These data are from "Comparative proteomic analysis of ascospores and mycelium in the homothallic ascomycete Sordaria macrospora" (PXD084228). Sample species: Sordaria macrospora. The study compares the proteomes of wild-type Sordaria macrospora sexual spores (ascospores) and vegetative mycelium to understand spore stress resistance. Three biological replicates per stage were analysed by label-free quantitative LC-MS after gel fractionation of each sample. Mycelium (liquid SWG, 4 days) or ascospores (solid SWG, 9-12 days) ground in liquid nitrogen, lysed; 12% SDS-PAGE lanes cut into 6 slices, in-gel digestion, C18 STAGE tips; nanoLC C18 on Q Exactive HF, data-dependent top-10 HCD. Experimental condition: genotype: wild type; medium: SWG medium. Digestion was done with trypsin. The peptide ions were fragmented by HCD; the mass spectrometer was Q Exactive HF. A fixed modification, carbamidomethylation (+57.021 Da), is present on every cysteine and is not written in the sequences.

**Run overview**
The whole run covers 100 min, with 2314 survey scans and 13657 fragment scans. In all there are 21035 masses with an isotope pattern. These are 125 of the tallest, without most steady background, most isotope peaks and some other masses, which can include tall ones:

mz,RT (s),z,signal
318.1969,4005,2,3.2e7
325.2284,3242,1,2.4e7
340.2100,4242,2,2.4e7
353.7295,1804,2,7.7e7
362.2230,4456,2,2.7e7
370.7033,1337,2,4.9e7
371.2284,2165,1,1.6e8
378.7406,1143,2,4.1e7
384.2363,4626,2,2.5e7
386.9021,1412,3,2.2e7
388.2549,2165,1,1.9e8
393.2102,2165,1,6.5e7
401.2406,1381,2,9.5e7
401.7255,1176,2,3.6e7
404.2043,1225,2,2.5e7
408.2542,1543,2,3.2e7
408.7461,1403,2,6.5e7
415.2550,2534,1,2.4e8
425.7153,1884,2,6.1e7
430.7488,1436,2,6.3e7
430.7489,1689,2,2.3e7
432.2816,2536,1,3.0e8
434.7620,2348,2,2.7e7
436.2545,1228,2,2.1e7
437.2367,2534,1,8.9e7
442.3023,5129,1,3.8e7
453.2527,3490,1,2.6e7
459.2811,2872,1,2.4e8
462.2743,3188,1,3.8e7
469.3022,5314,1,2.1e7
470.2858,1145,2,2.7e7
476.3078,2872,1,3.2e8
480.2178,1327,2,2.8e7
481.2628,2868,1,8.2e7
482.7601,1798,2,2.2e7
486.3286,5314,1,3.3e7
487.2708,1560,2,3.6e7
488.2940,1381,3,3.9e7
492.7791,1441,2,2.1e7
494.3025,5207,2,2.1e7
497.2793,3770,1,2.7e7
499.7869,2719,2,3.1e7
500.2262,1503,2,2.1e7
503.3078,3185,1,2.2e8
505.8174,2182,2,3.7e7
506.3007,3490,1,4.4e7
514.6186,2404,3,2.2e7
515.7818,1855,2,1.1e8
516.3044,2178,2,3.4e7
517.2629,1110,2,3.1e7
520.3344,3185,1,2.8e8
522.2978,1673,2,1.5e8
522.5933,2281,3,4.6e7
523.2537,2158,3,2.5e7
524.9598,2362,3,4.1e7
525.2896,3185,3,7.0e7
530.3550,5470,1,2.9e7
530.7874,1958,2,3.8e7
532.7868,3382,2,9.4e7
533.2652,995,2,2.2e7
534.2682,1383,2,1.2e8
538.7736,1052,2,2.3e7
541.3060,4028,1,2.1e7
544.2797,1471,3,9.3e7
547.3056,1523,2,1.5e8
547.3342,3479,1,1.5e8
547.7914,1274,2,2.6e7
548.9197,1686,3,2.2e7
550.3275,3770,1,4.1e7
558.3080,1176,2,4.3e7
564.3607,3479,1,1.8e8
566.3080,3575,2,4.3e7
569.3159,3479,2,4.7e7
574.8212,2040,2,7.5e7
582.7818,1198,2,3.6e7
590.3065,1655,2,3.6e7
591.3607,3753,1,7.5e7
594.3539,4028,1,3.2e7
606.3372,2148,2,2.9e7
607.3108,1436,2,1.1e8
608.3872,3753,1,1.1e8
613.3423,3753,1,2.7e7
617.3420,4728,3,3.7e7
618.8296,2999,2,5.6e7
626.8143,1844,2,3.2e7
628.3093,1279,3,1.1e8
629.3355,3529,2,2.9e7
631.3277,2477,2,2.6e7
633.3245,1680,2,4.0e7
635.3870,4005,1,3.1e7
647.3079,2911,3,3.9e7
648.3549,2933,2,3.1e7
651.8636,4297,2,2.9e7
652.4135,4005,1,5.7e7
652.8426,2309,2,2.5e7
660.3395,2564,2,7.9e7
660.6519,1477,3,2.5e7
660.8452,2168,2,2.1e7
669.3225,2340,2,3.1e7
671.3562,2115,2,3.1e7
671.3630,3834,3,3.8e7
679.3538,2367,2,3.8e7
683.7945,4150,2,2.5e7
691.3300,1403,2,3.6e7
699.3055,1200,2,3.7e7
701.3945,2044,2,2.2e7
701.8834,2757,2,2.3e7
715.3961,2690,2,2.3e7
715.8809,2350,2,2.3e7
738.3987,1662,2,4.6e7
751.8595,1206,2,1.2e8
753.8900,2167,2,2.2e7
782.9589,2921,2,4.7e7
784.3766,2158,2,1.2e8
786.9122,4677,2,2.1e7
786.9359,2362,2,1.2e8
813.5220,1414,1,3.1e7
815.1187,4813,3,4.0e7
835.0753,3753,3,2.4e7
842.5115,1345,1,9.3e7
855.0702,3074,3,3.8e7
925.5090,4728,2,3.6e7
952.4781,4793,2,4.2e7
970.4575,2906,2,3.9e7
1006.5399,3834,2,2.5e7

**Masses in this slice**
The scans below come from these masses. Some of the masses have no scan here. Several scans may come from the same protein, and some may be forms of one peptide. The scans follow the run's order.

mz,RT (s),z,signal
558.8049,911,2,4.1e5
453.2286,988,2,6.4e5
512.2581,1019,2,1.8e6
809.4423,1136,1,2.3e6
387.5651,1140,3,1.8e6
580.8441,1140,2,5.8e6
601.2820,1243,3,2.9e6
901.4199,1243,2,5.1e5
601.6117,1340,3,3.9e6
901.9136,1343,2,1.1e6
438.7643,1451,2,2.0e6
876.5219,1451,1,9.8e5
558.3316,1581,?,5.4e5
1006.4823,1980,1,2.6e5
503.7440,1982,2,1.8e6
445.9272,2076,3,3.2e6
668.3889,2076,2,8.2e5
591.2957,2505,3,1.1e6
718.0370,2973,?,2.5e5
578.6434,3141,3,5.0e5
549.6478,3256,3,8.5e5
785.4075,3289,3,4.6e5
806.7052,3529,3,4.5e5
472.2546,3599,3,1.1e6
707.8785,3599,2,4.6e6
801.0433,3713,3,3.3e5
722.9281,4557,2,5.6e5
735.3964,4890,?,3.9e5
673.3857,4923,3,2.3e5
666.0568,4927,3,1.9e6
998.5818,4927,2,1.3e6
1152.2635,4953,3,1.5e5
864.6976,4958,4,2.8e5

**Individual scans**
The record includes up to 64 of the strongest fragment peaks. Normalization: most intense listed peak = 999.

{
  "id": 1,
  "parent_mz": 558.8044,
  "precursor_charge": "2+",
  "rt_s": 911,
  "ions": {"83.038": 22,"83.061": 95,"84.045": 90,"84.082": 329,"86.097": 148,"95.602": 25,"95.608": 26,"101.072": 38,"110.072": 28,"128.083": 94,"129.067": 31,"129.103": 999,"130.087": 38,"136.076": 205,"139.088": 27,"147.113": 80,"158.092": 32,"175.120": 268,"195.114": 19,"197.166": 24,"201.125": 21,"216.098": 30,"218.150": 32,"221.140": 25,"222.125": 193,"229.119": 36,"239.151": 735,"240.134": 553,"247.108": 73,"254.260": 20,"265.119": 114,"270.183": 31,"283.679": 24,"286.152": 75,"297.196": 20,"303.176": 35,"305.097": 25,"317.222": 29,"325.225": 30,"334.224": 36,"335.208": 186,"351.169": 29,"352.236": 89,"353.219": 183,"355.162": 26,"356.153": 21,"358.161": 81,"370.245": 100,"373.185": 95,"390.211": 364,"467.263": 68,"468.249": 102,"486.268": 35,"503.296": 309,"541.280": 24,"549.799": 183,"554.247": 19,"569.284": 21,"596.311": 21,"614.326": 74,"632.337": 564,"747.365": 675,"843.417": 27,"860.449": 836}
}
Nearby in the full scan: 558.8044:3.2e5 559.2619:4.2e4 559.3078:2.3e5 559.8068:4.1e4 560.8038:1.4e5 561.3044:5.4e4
Likeliest peptide: QKLDEISQR [99%]
Ions assigned:
- immonium E-H2O, 84.045
- immonium K-NH3, 84.082
- immonium L/I, 86.097
- a1, 101.072
- y1-NH3, 158.092
- y1, 175.120
- internal-IS, 201.125
- internal-SQ, 216.098
- internal-LD, 229.119
- b2-H2O, 239.151
- b2-NH3, 240.134
- y2-NH3, 286.152
- y2, 303.176
- b3-H2O, 352.236
- b3-NH3, 353.219
- internal-LDE, 358.161
- b3, 370.245
- y3-NH3, 373.185
- y3, 390.211
- b4-H2O, 467.263
- b4-NH3, 468.249
- y4-NH3, 486.268
- y4, 503.296
- precursor-H2O²⁺, 549.799
- b5-H2O, 596.311
- y5, 632.337
- y6, 747.365
- y7-NH3, 843.417
- y7, 860.449

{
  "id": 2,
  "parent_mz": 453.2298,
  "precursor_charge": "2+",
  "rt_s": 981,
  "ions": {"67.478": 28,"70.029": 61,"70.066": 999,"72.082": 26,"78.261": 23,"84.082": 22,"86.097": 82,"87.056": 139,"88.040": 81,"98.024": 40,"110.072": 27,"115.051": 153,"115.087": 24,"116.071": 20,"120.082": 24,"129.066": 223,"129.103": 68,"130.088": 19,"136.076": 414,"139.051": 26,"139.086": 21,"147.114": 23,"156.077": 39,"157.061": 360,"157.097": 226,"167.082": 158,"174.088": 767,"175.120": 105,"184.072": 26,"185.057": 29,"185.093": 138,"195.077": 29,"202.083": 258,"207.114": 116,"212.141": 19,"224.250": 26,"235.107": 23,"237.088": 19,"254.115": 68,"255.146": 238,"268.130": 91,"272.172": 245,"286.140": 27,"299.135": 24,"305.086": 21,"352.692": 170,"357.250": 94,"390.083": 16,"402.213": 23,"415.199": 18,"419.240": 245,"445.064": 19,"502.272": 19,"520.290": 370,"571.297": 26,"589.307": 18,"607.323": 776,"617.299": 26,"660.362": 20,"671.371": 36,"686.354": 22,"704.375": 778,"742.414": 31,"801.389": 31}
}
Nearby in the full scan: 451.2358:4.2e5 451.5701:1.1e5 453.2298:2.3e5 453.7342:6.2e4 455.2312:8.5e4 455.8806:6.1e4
Likeliest peptide: NSPSTFPR [99%]
Ions assigned:
- immonium P, 70.066
- a1, 87.056
- immonium F, 120.082
- internal-SP-CO, 157.097
- internal-SP-H2O, 167.082
- a2, 174.088
- y1, 175.120
- b2-H2O, 184.072
- b2-NH3, 185.057
- internal-SP, 185.093
- b2, 202.083
- y2-NH3, 255.146
- internal-PST-H2O, 268.130
- y2, 272.172
- internal-PST, 286.140
- b3, 299.135
- y6²⁺, 352.692
- y3-NH3, 402.213
- y3, 419.240
- y4, 520.290
- y5-H2O, 589.307
- y5, 607.323
- y6, 704.375

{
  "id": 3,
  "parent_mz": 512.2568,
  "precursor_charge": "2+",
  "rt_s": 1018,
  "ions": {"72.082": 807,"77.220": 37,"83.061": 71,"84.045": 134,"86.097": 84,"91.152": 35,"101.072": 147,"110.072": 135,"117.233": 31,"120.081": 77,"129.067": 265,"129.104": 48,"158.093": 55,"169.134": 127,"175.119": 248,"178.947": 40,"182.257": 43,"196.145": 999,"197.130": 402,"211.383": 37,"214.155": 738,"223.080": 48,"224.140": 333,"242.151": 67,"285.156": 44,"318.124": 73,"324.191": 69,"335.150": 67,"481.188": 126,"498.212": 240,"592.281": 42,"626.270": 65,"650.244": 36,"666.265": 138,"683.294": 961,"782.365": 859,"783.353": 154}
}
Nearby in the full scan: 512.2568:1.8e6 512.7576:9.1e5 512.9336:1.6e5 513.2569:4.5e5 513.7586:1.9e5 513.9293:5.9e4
Likeliest peptide: QIVGQYCR [99%]
Ions assigned:
- immonium V, 72.082
- immonium Q-NH3, 84.045
- immonium L/I, 86.097
- a1, 101.072
- y1-NH3, 158.093
- y1, 175.119
- a2, 214.155
- b2-H2O, 224.140
- b2, 242.151
- internal-VGQ, 285.156
- y2-NH3, 318.124
- b3-NH3, 324.191
- y2, 335.150
- y3-NH3, 481.188
- y3, 498.212
- y4, 626.270
- y5-NH3, 666.265
- y5, 683.294
- y6, 782.365

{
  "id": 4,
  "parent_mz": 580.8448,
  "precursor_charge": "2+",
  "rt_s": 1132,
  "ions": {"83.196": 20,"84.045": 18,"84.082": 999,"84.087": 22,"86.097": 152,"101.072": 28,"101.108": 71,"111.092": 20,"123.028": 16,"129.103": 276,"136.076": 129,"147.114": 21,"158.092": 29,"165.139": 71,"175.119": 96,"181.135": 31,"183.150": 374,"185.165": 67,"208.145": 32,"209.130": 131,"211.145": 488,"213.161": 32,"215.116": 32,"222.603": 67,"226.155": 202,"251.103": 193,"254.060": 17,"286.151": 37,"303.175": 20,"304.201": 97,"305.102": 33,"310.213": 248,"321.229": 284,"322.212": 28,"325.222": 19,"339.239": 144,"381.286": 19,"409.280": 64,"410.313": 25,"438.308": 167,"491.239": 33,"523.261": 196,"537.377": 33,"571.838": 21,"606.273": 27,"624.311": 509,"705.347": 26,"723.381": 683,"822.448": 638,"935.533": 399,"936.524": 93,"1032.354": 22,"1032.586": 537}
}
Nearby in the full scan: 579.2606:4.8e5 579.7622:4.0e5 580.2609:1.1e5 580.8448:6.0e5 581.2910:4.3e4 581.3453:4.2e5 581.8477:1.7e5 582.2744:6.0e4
Likeliest peptide: KPLVVTGYAGR [99%]
Ions assigned:
- immonium K-NH3, 84.082
- immonium L/I, 86.097
- a1, 101.108
- immonium Y, 136.076
- y1-NH3, 158.092
- y1, 175.119
- internal-PL-CO, 183.150
- internal-LV-CO, 185.165
- b2-H2O, 208.145
- b2-NH3, 209.130
- internal-PL, 211.145
- internal-LV, 213.161
- y2-NH3, 215.116
- b2, 226.155
- y3-NH3, 286.151
- y3, 303.175
- internal-PLV, 310.213
- b3-H2O, 321.229
- b3-NH3, 322.212
- b3, 339.239
- internal-PLVV, 409.280
- a4, 410.313
- b4, 438.308
- y5, 523.261
- b5, 537.377
- precursor-H2O²⁺, 571.838
- y6, 624.311
- y7, 723.381
- y8, 822.448
- y9, 935.533
- y10, 1032.586

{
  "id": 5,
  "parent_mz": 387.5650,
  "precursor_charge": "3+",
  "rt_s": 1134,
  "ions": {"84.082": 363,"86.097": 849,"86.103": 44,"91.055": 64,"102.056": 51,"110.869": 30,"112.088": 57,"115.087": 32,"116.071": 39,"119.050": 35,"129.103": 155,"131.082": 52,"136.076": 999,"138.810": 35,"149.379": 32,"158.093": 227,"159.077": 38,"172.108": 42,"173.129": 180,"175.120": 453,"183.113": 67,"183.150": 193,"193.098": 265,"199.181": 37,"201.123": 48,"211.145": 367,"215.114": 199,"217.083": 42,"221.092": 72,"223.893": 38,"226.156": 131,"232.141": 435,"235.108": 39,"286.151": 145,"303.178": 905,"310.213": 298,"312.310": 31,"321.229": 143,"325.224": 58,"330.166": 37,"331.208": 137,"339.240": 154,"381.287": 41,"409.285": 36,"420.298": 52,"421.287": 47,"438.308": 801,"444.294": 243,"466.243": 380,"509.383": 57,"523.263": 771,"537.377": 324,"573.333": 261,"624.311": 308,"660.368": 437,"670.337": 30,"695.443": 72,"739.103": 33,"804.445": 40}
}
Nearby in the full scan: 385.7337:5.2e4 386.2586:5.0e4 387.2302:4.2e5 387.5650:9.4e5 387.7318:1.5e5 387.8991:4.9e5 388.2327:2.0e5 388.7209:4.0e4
Same neutral mass as scan 4, in a different charge state and at about the same time. Recurring here: scan 4's b2, b3, b4, b5, y1, y3, y5 and y6.
Likeliest peptide: KPLVVTGYAGR [99%]
Ions assigned:
- immonium K-NH3, 84.082
- immonium L/I, 86.097
- immonium R-NH3, 112.088
- internal-TG-CO, 131.082
- immonium Y, 136.076
- y1-NH3, 158.093
- internal-TG, 159.077
- y1, 175.120
- internal-GY-CO, 193.098
- b4-NH3²⁺, 211.145
- y2-NH3, 215.114
- internal-GY, 221.092
- b2, 226.156
- y2, 232.141
- internal-YA, 235.108
- y3-NH3, 286.151
- y3, 303.178
- internal-PLV, 310.213
- b3-H2O, 321.229
- b3, 339.240
- internal-PLVV, 409.285
- b4-H2O, 420.298
- b4-NH3, 421.287
- b4, 438.308
- y4, 466.243
- a5, 509.383
- y5, 523.263
- b5, 537.377
- y6, 624.311
- b7, 695.443
- y8-H2O, 804.445
Probable co-eluting peptide: LSELVGR (2+, m/z 387.23): b2 201.123, b3 330.166, y3 331.208, y4 444.294, y5 573.333, y6 660.368

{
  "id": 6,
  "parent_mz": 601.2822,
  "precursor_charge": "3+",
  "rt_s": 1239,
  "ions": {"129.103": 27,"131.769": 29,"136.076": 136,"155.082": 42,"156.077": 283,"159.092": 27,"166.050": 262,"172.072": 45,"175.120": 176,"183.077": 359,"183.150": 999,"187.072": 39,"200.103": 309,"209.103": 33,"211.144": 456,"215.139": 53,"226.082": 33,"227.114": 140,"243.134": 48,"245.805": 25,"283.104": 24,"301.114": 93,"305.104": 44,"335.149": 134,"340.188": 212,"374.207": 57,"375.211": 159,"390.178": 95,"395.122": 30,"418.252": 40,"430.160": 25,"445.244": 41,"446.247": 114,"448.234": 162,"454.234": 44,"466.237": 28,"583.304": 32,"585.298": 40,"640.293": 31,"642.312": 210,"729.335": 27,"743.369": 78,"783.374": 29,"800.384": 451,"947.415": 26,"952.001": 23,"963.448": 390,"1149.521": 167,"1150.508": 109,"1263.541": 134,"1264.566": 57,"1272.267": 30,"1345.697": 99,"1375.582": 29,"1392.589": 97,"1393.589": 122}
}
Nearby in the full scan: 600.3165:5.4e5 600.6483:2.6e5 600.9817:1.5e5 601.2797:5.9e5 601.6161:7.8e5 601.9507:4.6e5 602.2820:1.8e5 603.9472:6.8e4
Likeliest peptide: AQPLENGEYGTGHLCR [99%]
Ions assigned:
- immonium Y, 136.076
- internal-NG, 172.072
- y1, 175.120
- b2-NH3, 183.077
- internal-PL-CO, 183.150
- internal-GE, 187.072
- b2, 200.103
- internal-PL, 211.144
- internal-LE-CO, 215.139
- internal-LE, 243.134
- internal-ENG-H2O, 283.104
- internal-ENG, 301.114
- y2, 335.149
- internal-PLE, 340.188
- internal-ENGE, 430.160
- y3, 448.234
- internal-PLEN, 454.234
- y4, 585.298
- internal-PLENGE, 640.293
- y5, 642.312
- y6, 743.369
- y7, 800.384
- y8, 963.448
- y10, 1149.521
- y11, 1263.541
- y12-NH3, 1375.582
- y12, 1392.589
- y12 isotope, 1393.589

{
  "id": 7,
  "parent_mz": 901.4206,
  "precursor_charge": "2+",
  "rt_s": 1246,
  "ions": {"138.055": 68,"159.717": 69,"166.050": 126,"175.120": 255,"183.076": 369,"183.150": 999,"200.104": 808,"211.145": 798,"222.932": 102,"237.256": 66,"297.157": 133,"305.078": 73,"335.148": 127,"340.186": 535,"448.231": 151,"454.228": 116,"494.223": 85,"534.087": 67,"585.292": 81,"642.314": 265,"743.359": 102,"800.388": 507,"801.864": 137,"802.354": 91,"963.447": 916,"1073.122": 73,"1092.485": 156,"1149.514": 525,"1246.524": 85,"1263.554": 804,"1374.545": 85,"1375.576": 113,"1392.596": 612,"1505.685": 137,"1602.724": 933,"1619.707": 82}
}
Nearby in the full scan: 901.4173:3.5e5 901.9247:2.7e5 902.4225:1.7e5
Same neutral mass as scan 6, in a different charge state and at about the same time. Recurring here: scan 6's y4, y5, y6, y7, y8, y10, y11 and y12.
Likeliest peptide: AQPLENGEYGTGHLCR [99%]
Ions assigned:
- y1, 175.120
- b2-NH3, 183.076
- internal-PL-CO, 183.150
- b2, 200.104
- internal-PL, 211.145
- b3, 297.157
- y2, 335.148
- internal-PLE, 340.186
- y3, 448.231
- internal-PLEN, 454.228
- y4, 585.292
- y5, 642.314
- y6, 743.359
- y7, 800.388
- y14²⁺, 801.864
- y8, 963.447
- y9, 1092.485
- y10, 1149.514
- y11-NH3, 1246.524
- y11, 1263.554
- y12-NH3, 1375.576
- y12, 1392.596
- y13, 1505.685
- y14, 1602.724

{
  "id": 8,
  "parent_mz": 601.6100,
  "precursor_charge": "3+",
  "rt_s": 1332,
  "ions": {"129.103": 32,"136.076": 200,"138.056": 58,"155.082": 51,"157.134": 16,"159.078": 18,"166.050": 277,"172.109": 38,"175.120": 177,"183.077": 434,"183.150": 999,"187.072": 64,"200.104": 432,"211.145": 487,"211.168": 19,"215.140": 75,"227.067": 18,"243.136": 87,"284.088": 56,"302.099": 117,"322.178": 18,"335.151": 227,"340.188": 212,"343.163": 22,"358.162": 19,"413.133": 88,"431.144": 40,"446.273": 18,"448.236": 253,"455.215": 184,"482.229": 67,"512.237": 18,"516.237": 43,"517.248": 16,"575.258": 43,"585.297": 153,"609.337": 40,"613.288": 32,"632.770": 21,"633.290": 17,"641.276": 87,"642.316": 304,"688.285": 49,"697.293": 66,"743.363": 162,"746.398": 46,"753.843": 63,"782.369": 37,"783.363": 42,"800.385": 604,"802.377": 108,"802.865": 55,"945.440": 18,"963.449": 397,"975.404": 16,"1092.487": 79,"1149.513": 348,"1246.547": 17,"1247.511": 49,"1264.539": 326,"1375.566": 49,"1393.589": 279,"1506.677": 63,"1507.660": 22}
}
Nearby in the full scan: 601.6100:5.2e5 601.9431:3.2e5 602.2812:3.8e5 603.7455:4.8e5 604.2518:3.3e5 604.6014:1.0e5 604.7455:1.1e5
Compared with scan 7, the neutral mass is about 0.98 Da heavier. The peaks in common include that scan's y3, y4, y5, y6, y7, y8, y9 and y10. Moved by the same mass: scan 7's y11 to 1264.539, y12 to 1393.589, y13 to 1506.677.
Likeliest peptide: AQPLEN(deam)GEYGTGHLCR [99%]
Ions assigned:
- immonium Y, 136.076
- internal-GT, 159.078
- a2, 172.109
- y1, 175.120
- b2-NH3, 183.077
- internal-PL-CO, 183.150
- internal-GE, 187.072
- b2, 200.104
- internal-PL, 211.145
- internal-LE-CO, 215.140
- internal-LE, 243.136
- internal-EN(deam)G-H2O, 284.088
- internal-EN(deam)G, 302.099
- internal-PLE-H2O, 322.178
- y2, 335.151
- internal-PLE, 340.188
- internal-LEN(deam), 358.162
- internal-EN(deam)GE, 431.144
- y3, 448.236
- internal-PLEN(deam), 455.215
- y8²⁺, 482.229
- internal-PLEN(deam)G, 512.237
- y10²⁺, 575.258
- y4, 585.297
- y11²⁺, 632.770
- internal-PLEN(deam)GE, 641.276
- y5, 642.316
- y12-H2O²⁺, 688.285
- y12²⁺, 697.293
- y6, 743.363
- y13²⁺, 753.843
- y7-H2O, 782.369
- y7-NH3, 783.363
- y7, 800.385
- y8-H2O, 945.440
- y8, 963.449
- y9, 1092.487
- y10, 1149.513
- y11-NH3, 1247.511
- y11, 1264.539
- y12-H2O, 1375.566
- y12, 1393.589
- y13, 1506.677

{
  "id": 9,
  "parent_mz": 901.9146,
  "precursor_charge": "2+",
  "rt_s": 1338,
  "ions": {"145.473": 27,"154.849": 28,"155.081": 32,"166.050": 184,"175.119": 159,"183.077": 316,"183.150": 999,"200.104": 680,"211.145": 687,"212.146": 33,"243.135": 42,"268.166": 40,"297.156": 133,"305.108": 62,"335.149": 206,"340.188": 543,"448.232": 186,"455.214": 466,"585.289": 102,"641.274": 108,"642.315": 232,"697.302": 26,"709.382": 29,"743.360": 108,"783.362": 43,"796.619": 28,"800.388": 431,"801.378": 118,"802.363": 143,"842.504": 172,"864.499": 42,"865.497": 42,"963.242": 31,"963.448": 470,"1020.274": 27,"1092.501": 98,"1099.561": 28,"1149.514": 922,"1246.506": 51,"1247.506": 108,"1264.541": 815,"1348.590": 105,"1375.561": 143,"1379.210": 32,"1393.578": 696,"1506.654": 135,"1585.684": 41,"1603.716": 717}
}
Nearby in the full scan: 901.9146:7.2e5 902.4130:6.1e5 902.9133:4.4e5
The same neutral mass as scan 8, in a different charge state and at about the same time. The peaks in common include scan 8's y7, y8, y9, y10, y11, y12, y12²⁺ and y13.
Likeliest peptide: AQPLEN(deam)GEYGTGHLCR [99%]
Ions assigned:
- y1, 175.119
- b2-NH3, 183.077
- internal-PL-CO, 183.150
- b2, 200.104
- internal-PL, 211.145
- internal-PL isotope, 212.146
- internal-LE, 243.135
- b3, 297.156
- y2, 335.149
- internal-PLE, 340.188
- y3, 448.232
- internal-PLEN(deam), 455.214
- y4, 585.289
- internal-PLEN(deam)GE, 641.274
- y5, 642.315
- y12²⁺, 697.302
- y6, 743.360
- y7-NH3, 783.362
- y7, 800.388
- y14²⁺, 802.363
- y8, 963.448
- y9, 1092.501
- y10, 1149.514
- y11-NH3, 1247.506
- y11, 1264.541
- y12-H2O, 1375.561
- y12, 1393.578
- y13, 1506.654
- y14-H2O, 1585.684
- y14, 1603.716

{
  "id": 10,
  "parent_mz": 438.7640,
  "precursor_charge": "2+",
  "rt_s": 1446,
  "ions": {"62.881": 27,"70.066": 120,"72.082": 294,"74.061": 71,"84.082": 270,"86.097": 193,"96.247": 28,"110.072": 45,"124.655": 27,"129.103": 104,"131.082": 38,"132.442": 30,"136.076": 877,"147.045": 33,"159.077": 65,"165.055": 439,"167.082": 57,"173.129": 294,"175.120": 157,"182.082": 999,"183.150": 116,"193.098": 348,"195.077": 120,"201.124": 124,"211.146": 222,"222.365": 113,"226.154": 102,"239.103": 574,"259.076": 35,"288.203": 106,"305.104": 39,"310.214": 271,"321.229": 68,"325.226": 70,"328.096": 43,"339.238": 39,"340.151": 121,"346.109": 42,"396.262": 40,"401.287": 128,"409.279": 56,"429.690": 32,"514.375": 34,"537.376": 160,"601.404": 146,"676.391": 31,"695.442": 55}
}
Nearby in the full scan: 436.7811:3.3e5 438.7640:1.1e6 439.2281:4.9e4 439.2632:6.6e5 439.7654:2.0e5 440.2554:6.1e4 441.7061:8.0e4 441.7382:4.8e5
Compared with scan 5, the neutral mass is about 284.16 Da lighter. Shared peaks include scan 5's b2, b3, b5 and b7. Moved by the same mass: scan 5's y4 to 182.082 (y1 here), y5 to 239.103 (y2 here), y6 to 340.151 (y3 here).
Likeliest peptide: KPLVVTGY [95%]
Ions assigned:
- immonium P, 70.066
- immonium V, 72.082
- immonium T, 74.061
- immonium K-NH3, 84.082
- immonium L/I, 86.097
- internal-TG-CO, 131.082
- immonium Y, 136.076
- internal-TG, 159.077
- internal-VT-CO, 173.129
- y1, 182.082
- internal-VT, 201.124
- b4-NH3²⁺, 211.146
- b2, 226.154
- y2, 239.103
- internal-PLV, 310.214
- b3-H2O, 321.229
- b3, 339.238
- y3, 340.151
- internal-PLVV, 409.279
- b5, 537.376
- b7, 695.442

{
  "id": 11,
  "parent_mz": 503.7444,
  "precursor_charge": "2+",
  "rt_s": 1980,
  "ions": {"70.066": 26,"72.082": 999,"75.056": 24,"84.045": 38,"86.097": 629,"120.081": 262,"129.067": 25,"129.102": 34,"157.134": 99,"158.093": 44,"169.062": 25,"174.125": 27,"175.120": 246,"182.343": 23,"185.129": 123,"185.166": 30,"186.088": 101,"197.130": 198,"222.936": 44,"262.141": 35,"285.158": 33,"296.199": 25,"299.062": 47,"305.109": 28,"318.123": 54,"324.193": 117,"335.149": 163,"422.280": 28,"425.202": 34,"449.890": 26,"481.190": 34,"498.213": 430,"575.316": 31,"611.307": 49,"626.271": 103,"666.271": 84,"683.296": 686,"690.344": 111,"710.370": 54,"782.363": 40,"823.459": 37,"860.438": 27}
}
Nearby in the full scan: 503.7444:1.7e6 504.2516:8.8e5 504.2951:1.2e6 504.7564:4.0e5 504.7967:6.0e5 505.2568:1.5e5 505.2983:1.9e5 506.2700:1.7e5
Relative to scan 3, the neutral mass is about 17.02 Da lighter. Shared peaks include scan 3's y1, y2, y3, y4, y5 and y6.
Likeliest peptide: (pyro)-QIVGQYCR [99%]
Ions assigned:
- immonium V, 72.082
- a1, 84.045
- immonium L/I, 86.097
- y1-NH3, 158.093
- y1, 175.120
- internal-GQ, 186.088
- a2, 197.130
- internal-VGQ, 285.158
- a3, 296.199
- y2-NH3, 318.123
- b3, 324.193
- y2, 335.149
- y3-NH3, 481.190
- y3, 498.213
- y4, 626.271
- y5-NH3, 666.271
- y5, 683.296
- y6, 782.363

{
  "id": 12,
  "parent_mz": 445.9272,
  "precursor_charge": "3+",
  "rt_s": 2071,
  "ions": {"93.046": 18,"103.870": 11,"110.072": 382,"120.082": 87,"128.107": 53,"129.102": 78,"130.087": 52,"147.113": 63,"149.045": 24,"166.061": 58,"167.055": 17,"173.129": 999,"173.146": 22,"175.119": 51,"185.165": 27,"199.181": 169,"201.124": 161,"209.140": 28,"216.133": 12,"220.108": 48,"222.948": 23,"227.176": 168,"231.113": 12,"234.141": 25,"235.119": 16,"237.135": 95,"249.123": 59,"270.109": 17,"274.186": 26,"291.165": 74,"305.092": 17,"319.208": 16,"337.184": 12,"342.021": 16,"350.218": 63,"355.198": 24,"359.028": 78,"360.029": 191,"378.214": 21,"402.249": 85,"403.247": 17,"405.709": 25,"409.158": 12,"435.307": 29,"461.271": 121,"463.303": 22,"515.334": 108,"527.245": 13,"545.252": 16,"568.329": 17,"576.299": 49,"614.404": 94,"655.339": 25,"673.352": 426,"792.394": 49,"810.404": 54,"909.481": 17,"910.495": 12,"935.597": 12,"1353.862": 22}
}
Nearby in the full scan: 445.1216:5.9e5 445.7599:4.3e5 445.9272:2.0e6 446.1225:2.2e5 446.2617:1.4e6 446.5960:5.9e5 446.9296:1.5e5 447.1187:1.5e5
Likeliest peptide: SLLLVHPDGLGSK [99%]
Ions assigned:
- immonium H, 110.072
- y1-H2O, 129.102
- y1-NH3, 130.087
- y1, 147.113
- a2, 173.129
- internal-LL-CO, 199.181
- b2, 201.124
- internal-VH-CO, 209.140
- y2-H2O, 216.133
- internal-LL, 227.176
- y2, 234.141
- internal-HP, 235.119
- internal-VH, 237.135
- internal-PDG, 270.109
- y3, 291.165
- y7²⁺, 337.184
- internal-LVH, 350.218
- y8²⁺, 405.709
- y5, 461.271
- internal-LLVH, 463.303
- internal-PDGLGS, 527.245
- y11²⁺, 568.329
- y6, 576.299
- y7-H2O, 655.339
- y7, 673.352
- y8-H2O, 792.394
- y8, 810.404
- y9, 909.481

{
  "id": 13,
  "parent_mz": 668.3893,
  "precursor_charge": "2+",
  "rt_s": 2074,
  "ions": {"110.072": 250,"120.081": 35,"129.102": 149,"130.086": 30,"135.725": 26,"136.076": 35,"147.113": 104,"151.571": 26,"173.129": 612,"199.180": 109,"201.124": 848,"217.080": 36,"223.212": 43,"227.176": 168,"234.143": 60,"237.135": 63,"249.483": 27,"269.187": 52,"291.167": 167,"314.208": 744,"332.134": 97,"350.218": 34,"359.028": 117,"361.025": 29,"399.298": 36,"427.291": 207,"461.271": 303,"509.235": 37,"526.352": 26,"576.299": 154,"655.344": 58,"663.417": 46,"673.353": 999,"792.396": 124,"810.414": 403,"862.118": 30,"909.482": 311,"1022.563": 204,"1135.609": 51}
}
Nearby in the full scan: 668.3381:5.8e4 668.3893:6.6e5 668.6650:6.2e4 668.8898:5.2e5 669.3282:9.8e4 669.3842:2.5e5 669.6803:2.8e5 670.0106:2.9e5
The same neutral mass as scan 12, at another charge and at about the same time. The peaks in common include that scan's y1, y2, y3, y5, y6, y7, y8 and y9.
Likeliest peptide: SLLLVHPDGLGSK [99%]
Ions assigned:
- immonium H, 110.072
- y1-H2O, 129.102
- y1-NH3, 130.086
- y1, 147.113
- a2, 173.129
- internal-LL-CO, 199.180
- b2, 201.124
- internal-LL, 227.176
- y2, 234.143
- internal-VH, 237.135
- y3, 291.167
- b3, 314.208
- internal-LVH, 350.218
- a4, 399.298
- b4, 427.291
- y5, 461.271
- b5, 526.352
- y6, 576.299
- y7-H2O, 655.344
- b6, 663.417
- y7, 673.353
- y8-H2O, 792.396
- y8, 810.414
- y9, 909.482
- y10, 1022.563

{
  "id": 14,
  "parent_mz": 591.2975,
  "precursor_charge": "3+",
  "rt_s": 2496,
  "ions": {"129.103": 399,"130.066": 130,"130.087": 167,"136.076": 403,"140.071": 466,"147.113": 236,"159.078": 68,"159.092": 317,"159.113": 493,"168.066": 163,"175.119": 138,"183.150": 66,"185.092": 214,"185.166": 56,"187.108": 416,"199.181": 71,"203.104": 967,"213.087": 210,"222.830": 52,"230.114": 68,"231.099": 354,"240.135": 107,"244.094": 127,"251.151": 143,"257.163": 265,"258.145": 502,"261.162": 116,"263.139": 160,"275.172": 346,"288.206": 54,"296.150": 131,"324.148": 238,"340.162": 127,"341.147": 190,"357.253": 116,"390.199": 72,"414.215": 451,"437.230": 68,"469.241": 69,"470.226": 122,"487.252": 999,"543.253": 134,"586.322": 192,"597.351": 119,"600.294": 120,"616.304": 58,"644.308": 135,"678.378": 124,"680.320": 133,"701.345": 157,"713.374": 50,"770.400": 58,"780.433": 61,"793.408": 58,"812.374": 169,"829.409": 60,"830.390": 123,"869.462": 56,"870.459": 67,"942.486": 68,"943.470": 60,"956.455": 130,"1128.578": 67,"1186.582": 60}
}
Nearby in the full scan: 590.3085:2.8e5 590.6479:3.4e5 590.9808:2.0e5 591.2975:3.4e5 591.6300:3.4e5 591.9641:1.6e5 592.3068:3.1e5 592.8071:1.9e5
Likeliest peptide: TEYIHWIQDVPDQK [99%]
Ions assigned:
- y1-H2O, 129.103
- y1-NH3, 130.087
- immonium Y, 136.076
- y1, 147.113
- immonium W, 159.092
- a2, 203.104
- b2-H2O, 213.087
- b2, 231.099
- internal-QD, 244.094
- internal-IH, 251.151
- y2-H2O, 257.163
- y2-NH3, 258.145
- y2, 275.172
- internal-HW-CO, 296.150
- internal-HW, 324.148
- internal-PDQ, 341.147
- y3, 390.199
- internal-YIH, 414.215
- internal-IHW, 437.230
- y4-H2O, 469.241
- y4-NH3, 470.226
- y4, 487.252
- y5, 586.322
- internal-YIHW, 600.294
- b5, 644.308
- y6, 701.345
- b6-H2O, 812.374
- y7, 829.409
- b6, 830.390
- y8, 942.486
- b7, 943.470
- y9, 1128.578

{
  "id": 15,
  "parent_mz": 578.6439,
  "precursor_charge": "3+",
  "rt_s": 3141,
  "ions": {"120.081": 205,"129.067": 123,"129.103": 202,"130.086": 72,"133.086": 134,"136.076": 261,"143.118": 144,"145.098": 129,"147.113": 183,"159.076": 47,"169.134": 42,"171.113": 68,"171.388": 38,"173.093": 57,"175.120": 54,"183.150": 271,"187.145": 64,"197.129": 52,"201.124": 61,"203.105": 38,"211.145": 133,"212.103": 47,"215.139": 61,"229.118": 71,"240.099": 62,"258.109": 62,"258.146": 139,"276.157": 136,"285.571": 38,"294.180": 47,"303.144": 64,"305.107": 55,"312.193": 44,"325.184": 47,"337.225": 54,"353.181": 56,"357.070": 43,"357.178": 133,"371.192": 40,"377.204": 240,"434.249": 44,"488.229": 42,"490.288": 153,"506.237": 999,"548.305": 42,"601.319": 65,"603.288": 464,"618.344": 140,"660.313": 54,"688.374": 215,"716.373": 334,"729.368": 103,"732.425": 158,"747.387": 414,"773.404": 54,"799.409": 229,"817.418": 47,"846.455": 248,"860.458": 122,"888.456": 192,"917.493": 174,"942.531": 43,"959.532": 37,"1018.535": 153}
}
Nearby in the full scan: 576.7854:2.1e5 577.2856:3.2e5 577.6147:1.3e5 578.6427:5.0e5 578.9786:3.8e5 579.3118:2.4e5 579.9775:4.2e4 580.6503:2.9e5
Likeliest peptide: YRADPLTAVEQLTEK [99%]
Ions assigned:
- y1-H2O, 129.103
- y1-NH3, 130.086
- immonium Y, 136.076
- internal-AV-CO, 143.118
- internal-TA-CO, 145.098
- y1, 147.113
- internal-AV, 171.113
- internal-TA, 173.093
- internal-PL-CO, 183.150
- internal-LT-CO, 187.145
- internal-LT-H2O, 197.129
- internal-VE-CO, 201.124
- internal-PL, 211.145
- internal-LT, 215.139
- internal-VE, 229.118
- internal-EQ-H2O, 240.099
- internal-EQ, 258.109
- y2-H2O, 258.146
- y2, 276.157
- internal-PLT-H2O, 294.180
- b2-NH3, 303.144
- internal-PLT, 312.193
- internal-EQL-H2O, 353.181
- internal-VEQ, 357.178
- internal-EQL, 371.192
- y3, 377.204
- b4-H2O, 488.229
- y4, 490.288
- b4, 506.237
- y5-NH3, 601.319
- b5, 603.288
- y5, 618.344
- a6, 688.374
- b6, 716.373
- y6-H2O, 729.368
- y6, 747.387
- b7-H2O, 799.409
- b7, 817.418
- y7, 846.455
- a8, 860.458
- b8, 888.456
- y8, 917.493
- y9, 1018.535

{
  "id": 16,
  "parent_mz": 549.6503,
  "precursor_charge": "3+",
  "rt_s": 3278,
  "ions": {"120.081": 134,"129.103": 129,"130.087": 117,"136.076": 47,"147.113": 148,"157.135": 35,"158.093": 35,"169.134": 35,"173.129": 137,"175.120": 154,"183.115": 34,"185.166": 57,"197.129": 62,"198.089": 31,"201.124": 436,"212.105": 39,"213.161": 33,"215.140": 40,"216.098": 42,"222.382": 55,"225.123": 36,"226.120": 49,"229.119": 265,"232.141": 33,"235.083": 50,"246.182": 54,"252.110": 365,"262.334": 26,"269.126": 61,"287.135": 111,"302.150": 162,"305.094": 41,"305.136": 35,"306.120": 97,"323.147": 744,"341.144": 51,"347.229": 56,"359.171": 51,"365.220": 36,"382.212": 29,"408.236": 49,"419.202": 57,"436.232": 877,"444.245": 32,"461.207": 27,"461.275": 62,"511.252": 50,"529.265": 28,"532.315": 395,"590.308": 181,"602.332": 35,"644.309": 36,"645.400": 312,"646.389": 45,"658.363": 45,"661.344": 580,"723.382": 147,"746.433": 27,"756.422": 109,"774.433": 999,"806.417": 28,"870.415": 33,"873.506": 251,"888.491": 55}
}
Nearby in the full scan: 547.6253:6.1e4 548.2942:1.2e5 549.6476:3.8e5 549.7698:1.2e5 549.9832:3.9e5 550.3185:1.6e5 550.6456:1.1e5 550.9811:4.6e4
Likeliest peptide: NHAIPGALVELANTVK [99%]
Ions assigned:
- y1-H2O, 129.103
- y1-NH3, 130.087
- y1, 147.113
- internal-TV-CO, 173.129
- internal-TV-H2O, 183.115
- internal-LV-CO, 185.166
- internal-NT-H2O, 198.089
- internal-TV, 201.124
- internal-LV, 213.161
- internal-NT, 216.098
- internal-PGA, 226.120
- internal-VE, 229.119
- b2-NH3, 235.083
- y2, 246.182
- b2, 252.110
- internal-ANT-H2O, 269.126
- internal-ANT, 287.135
- b3-H2O, 305.136
- b3-NH3, 306.120
- b3, 323.147
- y3, 347.229
- a4, 408.236
- b4-NH3, 419.202
- b4, 436.232
- y4-NH3, 444.245
- y4, 461.275
- y5, 532.315
- b6, 590.308
- b7-NH3, 644.309
- y6, 645.400
- b7, 661.344
- a8, 746.433
- b8-H2O, 756.422
- b8, 774.433
- b9, 873.506

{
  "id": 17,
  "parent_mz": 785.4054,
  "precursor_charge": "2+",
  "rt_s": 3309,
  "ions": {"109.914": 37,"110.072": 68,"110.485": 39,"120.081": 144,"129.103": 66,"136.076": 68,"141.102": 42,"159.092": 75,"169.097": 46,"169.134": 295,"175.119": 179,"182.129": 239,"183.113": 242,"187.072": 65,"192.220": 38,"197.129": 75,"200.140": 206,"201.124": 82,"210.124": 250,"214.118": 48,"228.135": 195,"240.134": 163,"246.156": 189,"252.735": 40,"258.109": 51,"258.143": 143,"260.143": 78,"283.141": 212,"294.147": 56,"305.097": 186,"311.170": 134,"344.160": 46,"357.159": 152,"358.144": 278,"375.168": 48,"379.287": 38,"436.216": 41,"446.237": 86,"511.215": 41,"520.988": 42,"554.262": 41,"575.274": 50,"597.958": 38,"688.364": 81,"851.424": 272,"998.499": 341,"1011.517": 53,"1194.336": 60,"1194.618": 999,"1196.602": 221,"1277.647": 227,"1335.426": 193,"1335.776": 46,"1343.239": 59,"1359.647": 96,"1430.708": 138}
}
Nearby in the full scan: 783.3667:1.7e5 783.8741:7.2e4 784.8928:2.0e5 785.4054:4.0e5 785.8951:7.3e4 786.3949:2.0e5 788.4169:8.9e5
Likeliest peptide: QVM(ox)PVFYLEAEAR picked at isotope +1 [90%]
Ions assigned:
- immonium F, 120.081
- immonium Y, 136.076
- internal-PV-CO, 169.134
- y1, 175.119
- internal-PV, 197.129
- a2, 200.140
- b2-H2O, 210.124
- b2, 228.135
- y2, 246.156
- b3-CH4SO, 311.170
- b3-H2O, 357.159
- b3-NH3, 358.144
- b3, 375.168
- y4, 446.237
- b5-NH3, 554.262
- y5, 575.274
- y6, 688.364
- y7, 851.424
- y8, 998.499
- y10, 1194.618
- y11-CH4SO, 1277.647

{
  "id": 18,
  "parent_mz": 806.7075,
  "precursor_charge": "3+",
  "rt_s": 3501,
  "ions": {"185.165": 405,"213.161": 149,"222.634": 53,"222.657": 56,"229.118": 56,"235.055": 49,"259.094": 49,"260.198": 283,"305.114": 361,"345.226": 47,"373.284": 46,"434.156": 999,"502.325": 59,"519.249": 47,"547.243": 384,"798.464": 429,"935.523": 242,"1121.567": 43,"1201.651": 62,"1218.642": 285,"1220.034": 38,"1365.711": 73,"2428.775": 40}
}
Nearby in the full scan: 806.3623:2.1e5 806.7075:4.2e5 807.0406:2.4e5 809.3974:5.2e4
Likeliest peptide: VLDTGGSDM(ox)CFPADHPGWLGLR picked at isotope +1 [90%]
Ions assigned:
- a2, 185.165
- b2, 213.161
- y3, 345.226
- y7, 798.464
- y8, 935.523
- y11, 1218.642
- y12, 1365.711

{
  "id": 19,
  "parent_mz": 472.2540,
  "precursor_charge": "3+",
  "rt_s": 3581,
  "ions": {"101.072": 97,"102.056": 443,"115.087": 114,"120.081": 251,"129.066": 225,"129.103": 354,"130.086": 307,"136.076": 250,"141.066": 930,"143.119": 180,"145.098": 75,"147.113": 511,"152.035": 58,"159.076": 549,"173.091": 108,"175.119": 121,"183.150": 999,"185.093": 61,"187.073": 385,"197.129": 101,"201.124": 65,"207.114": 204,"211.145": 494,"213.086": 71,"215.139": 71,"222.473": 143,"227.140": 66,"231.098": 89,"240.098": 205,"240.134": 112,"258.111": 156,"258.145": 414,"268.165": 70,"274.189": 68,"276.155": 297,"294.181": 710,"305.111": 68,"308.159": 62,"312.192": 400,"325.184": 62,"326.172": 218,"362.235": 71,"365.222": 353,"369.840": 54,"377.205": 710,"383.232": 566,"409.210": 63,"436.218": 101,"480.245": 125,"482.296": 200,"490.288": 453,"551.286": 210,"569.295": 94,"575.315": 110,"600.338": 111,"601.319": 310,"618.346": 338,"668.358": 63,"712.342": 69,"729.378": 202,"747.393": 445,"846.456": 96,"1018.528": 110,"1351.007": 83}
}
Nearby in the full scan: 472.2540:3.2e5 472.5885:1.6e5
Against scan 15, this peptide measures about 319.17 Da lighter. Shared peaks include that scan's y1, y2, y3, y4, y5, y6, y7 and y9. Moved by the same mass: that scan's b4 to 187.073 (b2 here), b8 to 569.295 (b6 here).
Likeliest peptide: ADPLTAVEQLTEK [99%]
Ions assigned:
- immonium Q, 101.072
- immonium E, 102.056
- y1-H2O, 129.103
- y1-NH3, 130.086
- y1, 147.113
- a2, 159.076
- b2, 187.073
- y2-H2O, 258.145
- y2, 276.155
- internal-PLT-H2O, 294.181
- internal-PLT, 312.192
- internal-DPL, 326.172
- y3, 377.205
- internal-PLTA, 383.232
- b5-H2O, 480.245
- internal-PLTAV, 482.296
- y4, 490.288
- b6-H2O, 551.286
- b6, 569.295
- y5-H2O, 600.338
- y5-NH3, 601.319
- y5, 618.346
- b7, 668.358
- y6-H2O, 729.378
- y6, 747.393
- y7, 846.456
- y9, 1018.528

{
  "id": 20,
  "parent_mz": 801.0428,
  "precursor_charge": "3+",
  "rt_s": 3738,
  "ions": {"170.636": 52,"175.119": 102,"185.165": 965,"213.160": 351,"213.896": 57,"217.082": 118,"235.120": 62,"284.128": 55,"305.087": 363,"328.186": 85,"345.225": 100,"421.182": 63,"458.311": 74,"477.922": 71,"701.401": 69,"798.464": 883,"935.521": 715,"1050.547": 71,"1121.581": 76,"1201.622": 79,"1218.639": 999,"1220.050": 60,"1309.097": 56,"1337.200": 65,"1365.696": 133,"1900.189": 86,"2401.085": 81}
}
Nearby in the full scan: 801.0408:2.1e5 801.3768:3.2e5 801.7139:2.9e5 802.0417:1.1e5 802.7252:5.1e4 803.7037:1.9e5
Likeliest peptide: VLDTGGSDMCFPADHPGWLGLR [99%]
Ions assigned:
- y1, 175.119
- a2, 185.165
- b2, 213.160
- internal-DT, 217.082
- internal-HP, 235.120
- b3, 328.186
- y3, 345.225
- internal-PADH, 421.182
- y4, 458.311
- y7, 798.464
- y8, 935.521
- y9, 1050.547
- y10, 1121.581
- y11-NH3, 1201.622
- y11, 1218.639
- y12, 1365.696

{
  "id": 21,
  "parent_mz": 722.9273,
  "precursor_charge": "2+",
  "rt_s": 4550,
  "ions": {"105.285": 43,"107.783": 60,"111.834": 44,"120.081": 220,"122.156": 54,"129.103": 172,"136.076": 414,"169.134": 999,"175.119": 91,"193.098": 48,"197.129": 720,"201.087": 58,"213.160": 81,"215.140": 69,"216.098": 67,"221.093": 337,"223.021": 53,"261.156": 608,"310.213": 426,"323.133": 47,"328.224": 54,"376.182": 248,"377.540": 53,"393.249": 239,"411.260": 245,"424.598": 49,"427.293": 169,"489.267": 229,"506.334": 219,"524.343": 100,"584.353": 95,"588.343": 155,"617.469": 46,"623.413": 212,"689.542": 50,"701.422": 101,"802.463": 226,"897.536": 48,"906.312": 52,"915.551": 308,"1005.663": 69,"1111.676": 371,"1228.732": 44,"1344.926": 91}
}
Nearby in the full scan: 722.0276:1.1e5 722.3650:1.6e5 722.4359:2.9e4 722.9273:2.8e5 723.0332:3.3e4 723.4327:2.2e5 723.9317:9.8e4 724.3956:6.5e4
Likeliest peptide: YGIPVLTIVLN(deam)NK [95%]
Ions assigned:
- y1-H2O, 129.103
- immonium Y, 136.076
- a2, 193.098
- b2, 221.093
- y2, 261.156
- internal-IPV, 310.213
- internal-LTI, 328.224
- y3, 376.182
- internal-PVLT, 411.260
- internal-VLTI, 427.293
- y4, 489.267
- internal-PVLTI, 524.343
- y5, 588.343
- internal-PVLTIV, 623.413
- y6, 701.422
- y7, 802.463
- y8-H2O, 897.536
- y8, 915.551
- y10, 1111.676

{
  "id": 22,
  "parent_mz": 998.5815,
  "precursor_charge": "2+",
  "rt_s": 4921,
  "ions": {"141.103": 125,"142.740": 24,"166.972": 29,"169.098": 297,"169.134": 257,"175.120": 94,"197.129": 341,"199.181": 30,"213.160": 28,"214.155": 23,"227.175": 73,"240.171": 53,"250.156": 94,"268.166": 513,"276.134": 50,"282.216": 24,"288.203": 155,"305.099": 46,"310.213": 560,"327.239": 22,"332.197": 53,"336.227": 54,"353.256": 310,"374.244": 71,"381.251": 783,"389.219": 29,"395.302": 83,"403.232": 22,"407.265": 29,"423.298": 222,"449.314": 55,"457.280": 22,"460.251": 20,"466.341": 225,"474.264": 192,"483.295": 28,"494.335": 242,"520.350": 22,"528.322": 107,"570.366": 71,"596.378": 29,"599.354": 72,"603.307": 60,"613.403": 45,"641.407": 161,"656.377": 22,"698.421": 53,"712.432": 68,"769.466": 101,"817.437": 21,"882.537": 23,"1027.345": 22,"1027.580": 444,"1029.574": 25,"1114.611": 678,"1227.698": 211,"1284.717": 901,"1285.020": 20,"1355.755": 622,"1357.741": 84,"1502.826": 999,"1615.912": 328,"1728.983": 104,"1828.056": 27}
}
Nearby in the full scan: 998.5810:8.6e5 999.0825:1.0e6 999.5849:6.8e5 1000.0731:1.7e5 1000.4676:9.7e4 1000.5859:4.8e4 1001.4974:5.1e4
Likeliest peptide: APVLIFAGISPITIEGELR [99%]
Ions assigned:
- a2, 141.103
- b2, 169.098
- internal-PV-CO, 169.134
- y1, 175.120
- internal-PV, 197.129
- internal-LI-CO, 199.181
- internal-VL, 213.160
- internal-LI, 227.175
- a3, 240.171
- b3-H2O, 250.156
- b3, 268.166
- internal-FAG, 276.134
- y2, 288.203
- internal-PVL, 310.213
- internal-IFA, 332.197
- a4, 353.256
- internal-LIF, 374.244
- b4, 381.251
- internal-IFAG, 389.219
- internal-PVLI, 423.298
- a5, 466.341
- y4, 474.264
- b5, 494.335
- internal-PVLIF, 570.366
- y5, 603.307
- b6, 641.407
- b7, 712.432
- b8, 769.466
- y7, 817.437
- b9, 882.537
- y9, 1027.580
- y10, 1114.611
- y11, 1227.698
- y12, 1284.717
- y13, 1355.755
- y14, 1502.826
- y15, 1615.912
- y16, 1728.983
- y17, 1828.056

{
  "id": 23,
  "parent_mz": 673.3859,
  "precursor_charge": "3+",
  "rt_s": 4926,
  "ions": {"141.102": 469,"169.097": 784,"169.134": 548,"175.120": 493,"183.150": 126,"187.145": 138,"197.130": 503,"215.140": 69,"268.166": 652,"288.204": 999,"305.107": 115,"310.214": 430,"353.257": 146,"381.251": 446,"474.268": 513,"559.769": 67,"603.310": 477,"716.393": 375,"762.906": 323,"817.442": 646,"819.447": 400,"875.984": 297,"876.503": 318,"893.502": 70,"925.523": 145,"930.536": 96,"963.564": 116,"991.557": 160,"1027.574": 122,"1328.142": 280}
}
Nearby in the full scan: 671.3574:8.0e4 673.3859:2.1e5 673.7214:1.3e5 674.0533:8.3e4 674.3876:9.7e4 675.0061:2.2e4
Likeliest peptide: not identified

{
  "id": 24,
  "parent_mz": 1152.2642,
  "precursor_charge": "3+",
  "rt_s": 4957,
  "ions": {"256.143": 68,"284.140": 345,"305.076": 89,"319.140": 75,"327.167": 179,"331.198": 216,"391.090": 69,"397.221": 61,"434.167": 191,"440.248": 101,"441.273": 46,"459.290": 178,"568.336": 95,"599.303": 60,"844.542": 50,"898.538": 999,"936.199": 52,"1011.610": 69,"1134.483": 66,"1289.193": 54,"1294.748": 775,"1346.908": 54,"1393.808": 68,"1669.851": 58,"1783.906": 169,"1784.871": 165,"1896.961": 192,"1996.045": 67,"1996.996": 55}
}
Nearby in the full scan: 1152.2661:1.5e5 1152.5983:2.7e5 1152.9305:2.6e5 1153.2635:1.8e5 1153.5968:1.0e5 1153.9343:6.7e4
Likeliest peptide: FGNDQSVAEADVILVLDCDVPWIPTQIKPSK [90%]
Ions assigned:
- internal-PW-CO, 256.143
- internal-PW, 284.140
- b3, 319.140
- internal-PTQ, 327.167
- y3, 331.198
- internal-DCD, 391.090
- internal-PWI, 397.221
- b4, 434.167
- internal-IPTQ, 440.248
- internal-DVIL, 441.273
- y4, 459.290
- y8, 898.538
- y9, 1011.610
- b11, 1134.483
- y11, 1294.748
- y12, 1393.808
- y15, 1783.906
- y16, 1896.961
- y17, 1996.045

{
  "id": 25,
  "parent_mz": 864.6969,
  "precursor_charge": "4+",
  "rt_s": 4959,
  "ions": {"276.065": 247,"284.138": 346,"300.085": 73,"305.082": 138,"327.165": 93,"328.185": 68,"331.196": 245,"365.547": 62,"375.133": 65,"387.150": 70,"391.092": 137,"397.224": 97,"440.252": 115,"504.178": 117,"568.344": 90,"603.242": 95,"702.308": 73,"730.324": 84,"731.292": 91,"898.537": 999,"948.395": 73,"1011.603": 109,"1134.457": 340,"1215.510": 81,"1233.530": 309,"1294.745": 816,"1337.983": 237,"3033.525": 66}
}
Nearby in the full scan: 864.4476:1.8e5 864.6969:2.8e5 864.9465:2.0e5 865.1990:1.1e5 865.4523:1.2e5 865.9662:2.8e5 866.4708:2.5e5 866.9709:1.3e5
Likeliest peptide: FGNDQSVAEADVILVLDCDVPWIPTQIKPSK picked at isotope +1 [60%]
Ions assigned:
- internal-DC, 276.065
- internal-PW, 284.138
- internal-PTQ, 327.165
- internal-DVI, 328.185
- y3, 331.196
- internal-CDV, 375.133
- internal-AEAD, 387.150
- internal-DCD, 391.092
- internal-PWI, 397.224
- internal-PTQIK, 568.344
- b7-H2O, 730.324
- b7-NH3, 731.292
- y8, 898.537
- b9, 948.395
- y9, 1011.603
- b11, 1134.457
- b12-H2O, 1215.510
- b12, 1233.530
- y11, 1294.745

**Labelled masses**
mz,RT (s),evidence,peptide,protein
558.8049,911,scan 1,QKLDEISQR,Pyruvate decarboxylase (A0A8S8ZR47)
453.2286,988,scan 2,NSPSTFPR,Pyruvate decarboxylase (A0A8S8ZR47)
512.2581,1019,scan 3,QIVGQYCR,Pyruvate decarboxylase (A0A8S8ZR47)
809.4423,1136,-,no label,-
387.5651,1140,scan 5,KPLVVTGYAGR,Pyruvate decarboxylase (A0A8S8ZR47)
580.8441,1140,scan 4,KPLVVTGYAGR,Pyruvate decarboxylase (A0A8S8ZR47)
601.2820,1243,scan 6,AQPLENGEYGTGHLCR,Pyruvate decarboxylase (A0A8S8ZR47)
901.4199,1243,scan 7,AQPLENGEYGTGHLCR,Pyruvate decarboxylase (A0A8S8ZR47)
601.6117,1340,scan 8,AQPLEN(deam)GEYGTGHLCR,Pyruvate decarboxylase (A0A8S8ZR47)
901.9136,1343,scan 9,AQPLEN(deam)GEYGTGHLCR,Pyruvate decarboxylase (A0A8S8ZR47)
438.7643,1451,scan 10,KPLVVTGY,Pyruvate decarboxylase (A0A8S8ZR47)
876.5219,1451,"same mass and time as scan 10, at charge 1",KPLVVTGY,Pyruvate decarboxylase (A0A8S8ZR47)
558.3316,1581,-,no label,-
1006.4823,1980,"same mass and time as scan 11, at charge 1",(pyro)-QIVGQYCR,Pyruvate decarboxylase (A0A8S8ZR47)
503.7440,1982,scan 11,(pyro)-QIVGQYCR,Pyruvate decarboxylase (A0A8S8ZR47)
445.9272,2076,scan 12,SLLLVHPDGLGSK,Pyruvate decarboxylase (A0A8S8ZR47)
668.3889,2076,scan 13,SLLLVHPDGLGSK,Pyruvate decarboxylase (A0A8S8ZR47)
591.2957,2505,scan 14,TEYIHWIQDVPDQK,Pyruvate decarboxylase (A0A8S8ZR47)
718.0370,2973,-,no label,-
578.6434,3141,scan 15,YRADPLTAVEQLTEK,Pyruvate decarboxylase (A0A8S8ZR47)
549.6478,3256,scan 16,NHAIPGALVELANTVK,Pyruvate decarboxylase (A0A8S8ZR47)
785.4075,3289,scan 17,QVM(ox)PVFYLEAEAR picked at isotope +1,Pyruvate decarboxylase (A0A8S8ZR47)
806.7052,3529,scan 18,VLDTGGSDM(ox)CFPADHPGWLGLR picked at isotope +1,Pyruvate decarboxylase (A0A8S8ZR47)
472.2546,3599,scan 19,ADPLTAVEQLTEK,Pyruvate decarboxylase (A0A8S8ZR47)
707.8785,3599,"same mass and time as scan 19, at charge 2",ADPLTAVEQLTEK,Pyruvate decarboxylase (A0A8S8ZR47)
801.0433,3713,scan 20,VLDTGGSDMCFPADHPGWLGLR,Pyruvate decarboxylase (A0A8S8ZR47)
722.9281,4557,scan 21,YGIPVLTIVLN(deam)NK,Pyruvate decarboxylase (A0A8S8ZR47)
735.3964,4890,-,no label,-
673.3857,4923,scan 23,no label,-
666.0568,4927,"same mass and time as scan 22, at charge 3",APVLIFAGISPITIEGELR,Pyruvate decarboxylase (A0A8S8ZR47)
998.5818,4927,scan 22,APVLIFAGISPITIEGELR,Pyruvate decarboxylase (A0A8S8ZR47)
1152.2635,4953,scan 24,FGNDQSVAEADVILVLDCDVPWIPTQIKPSK,Pyruvate decarboxylase (A0A8S8ZR47)
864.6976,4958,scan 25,FGNDQSVAEADVILVLDCDVPWIPTQIKPSK picked at isotope +1 (uncertain),"Pyruvate decarboxylase (A0A8S8ZR47), if the peptide is right"

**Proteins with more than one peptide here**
- Scans 1, 2, 3, 4, 5, 6, 7, 8, 9, 10, 11, 12, 13, 14, 15, 16, 17, 18, 19, 20, 21, 22 and 24: 16 peptides of Pyruvate decarboxylase (SMACR_04539, A0A8S8ZR47). These scans cover residues 61-68, 118-136, 140-161, 239-265, 269-321, 335-362, 391-415, 510-522 and 530-542 of its 608 residues. Scan 25 may belong here too.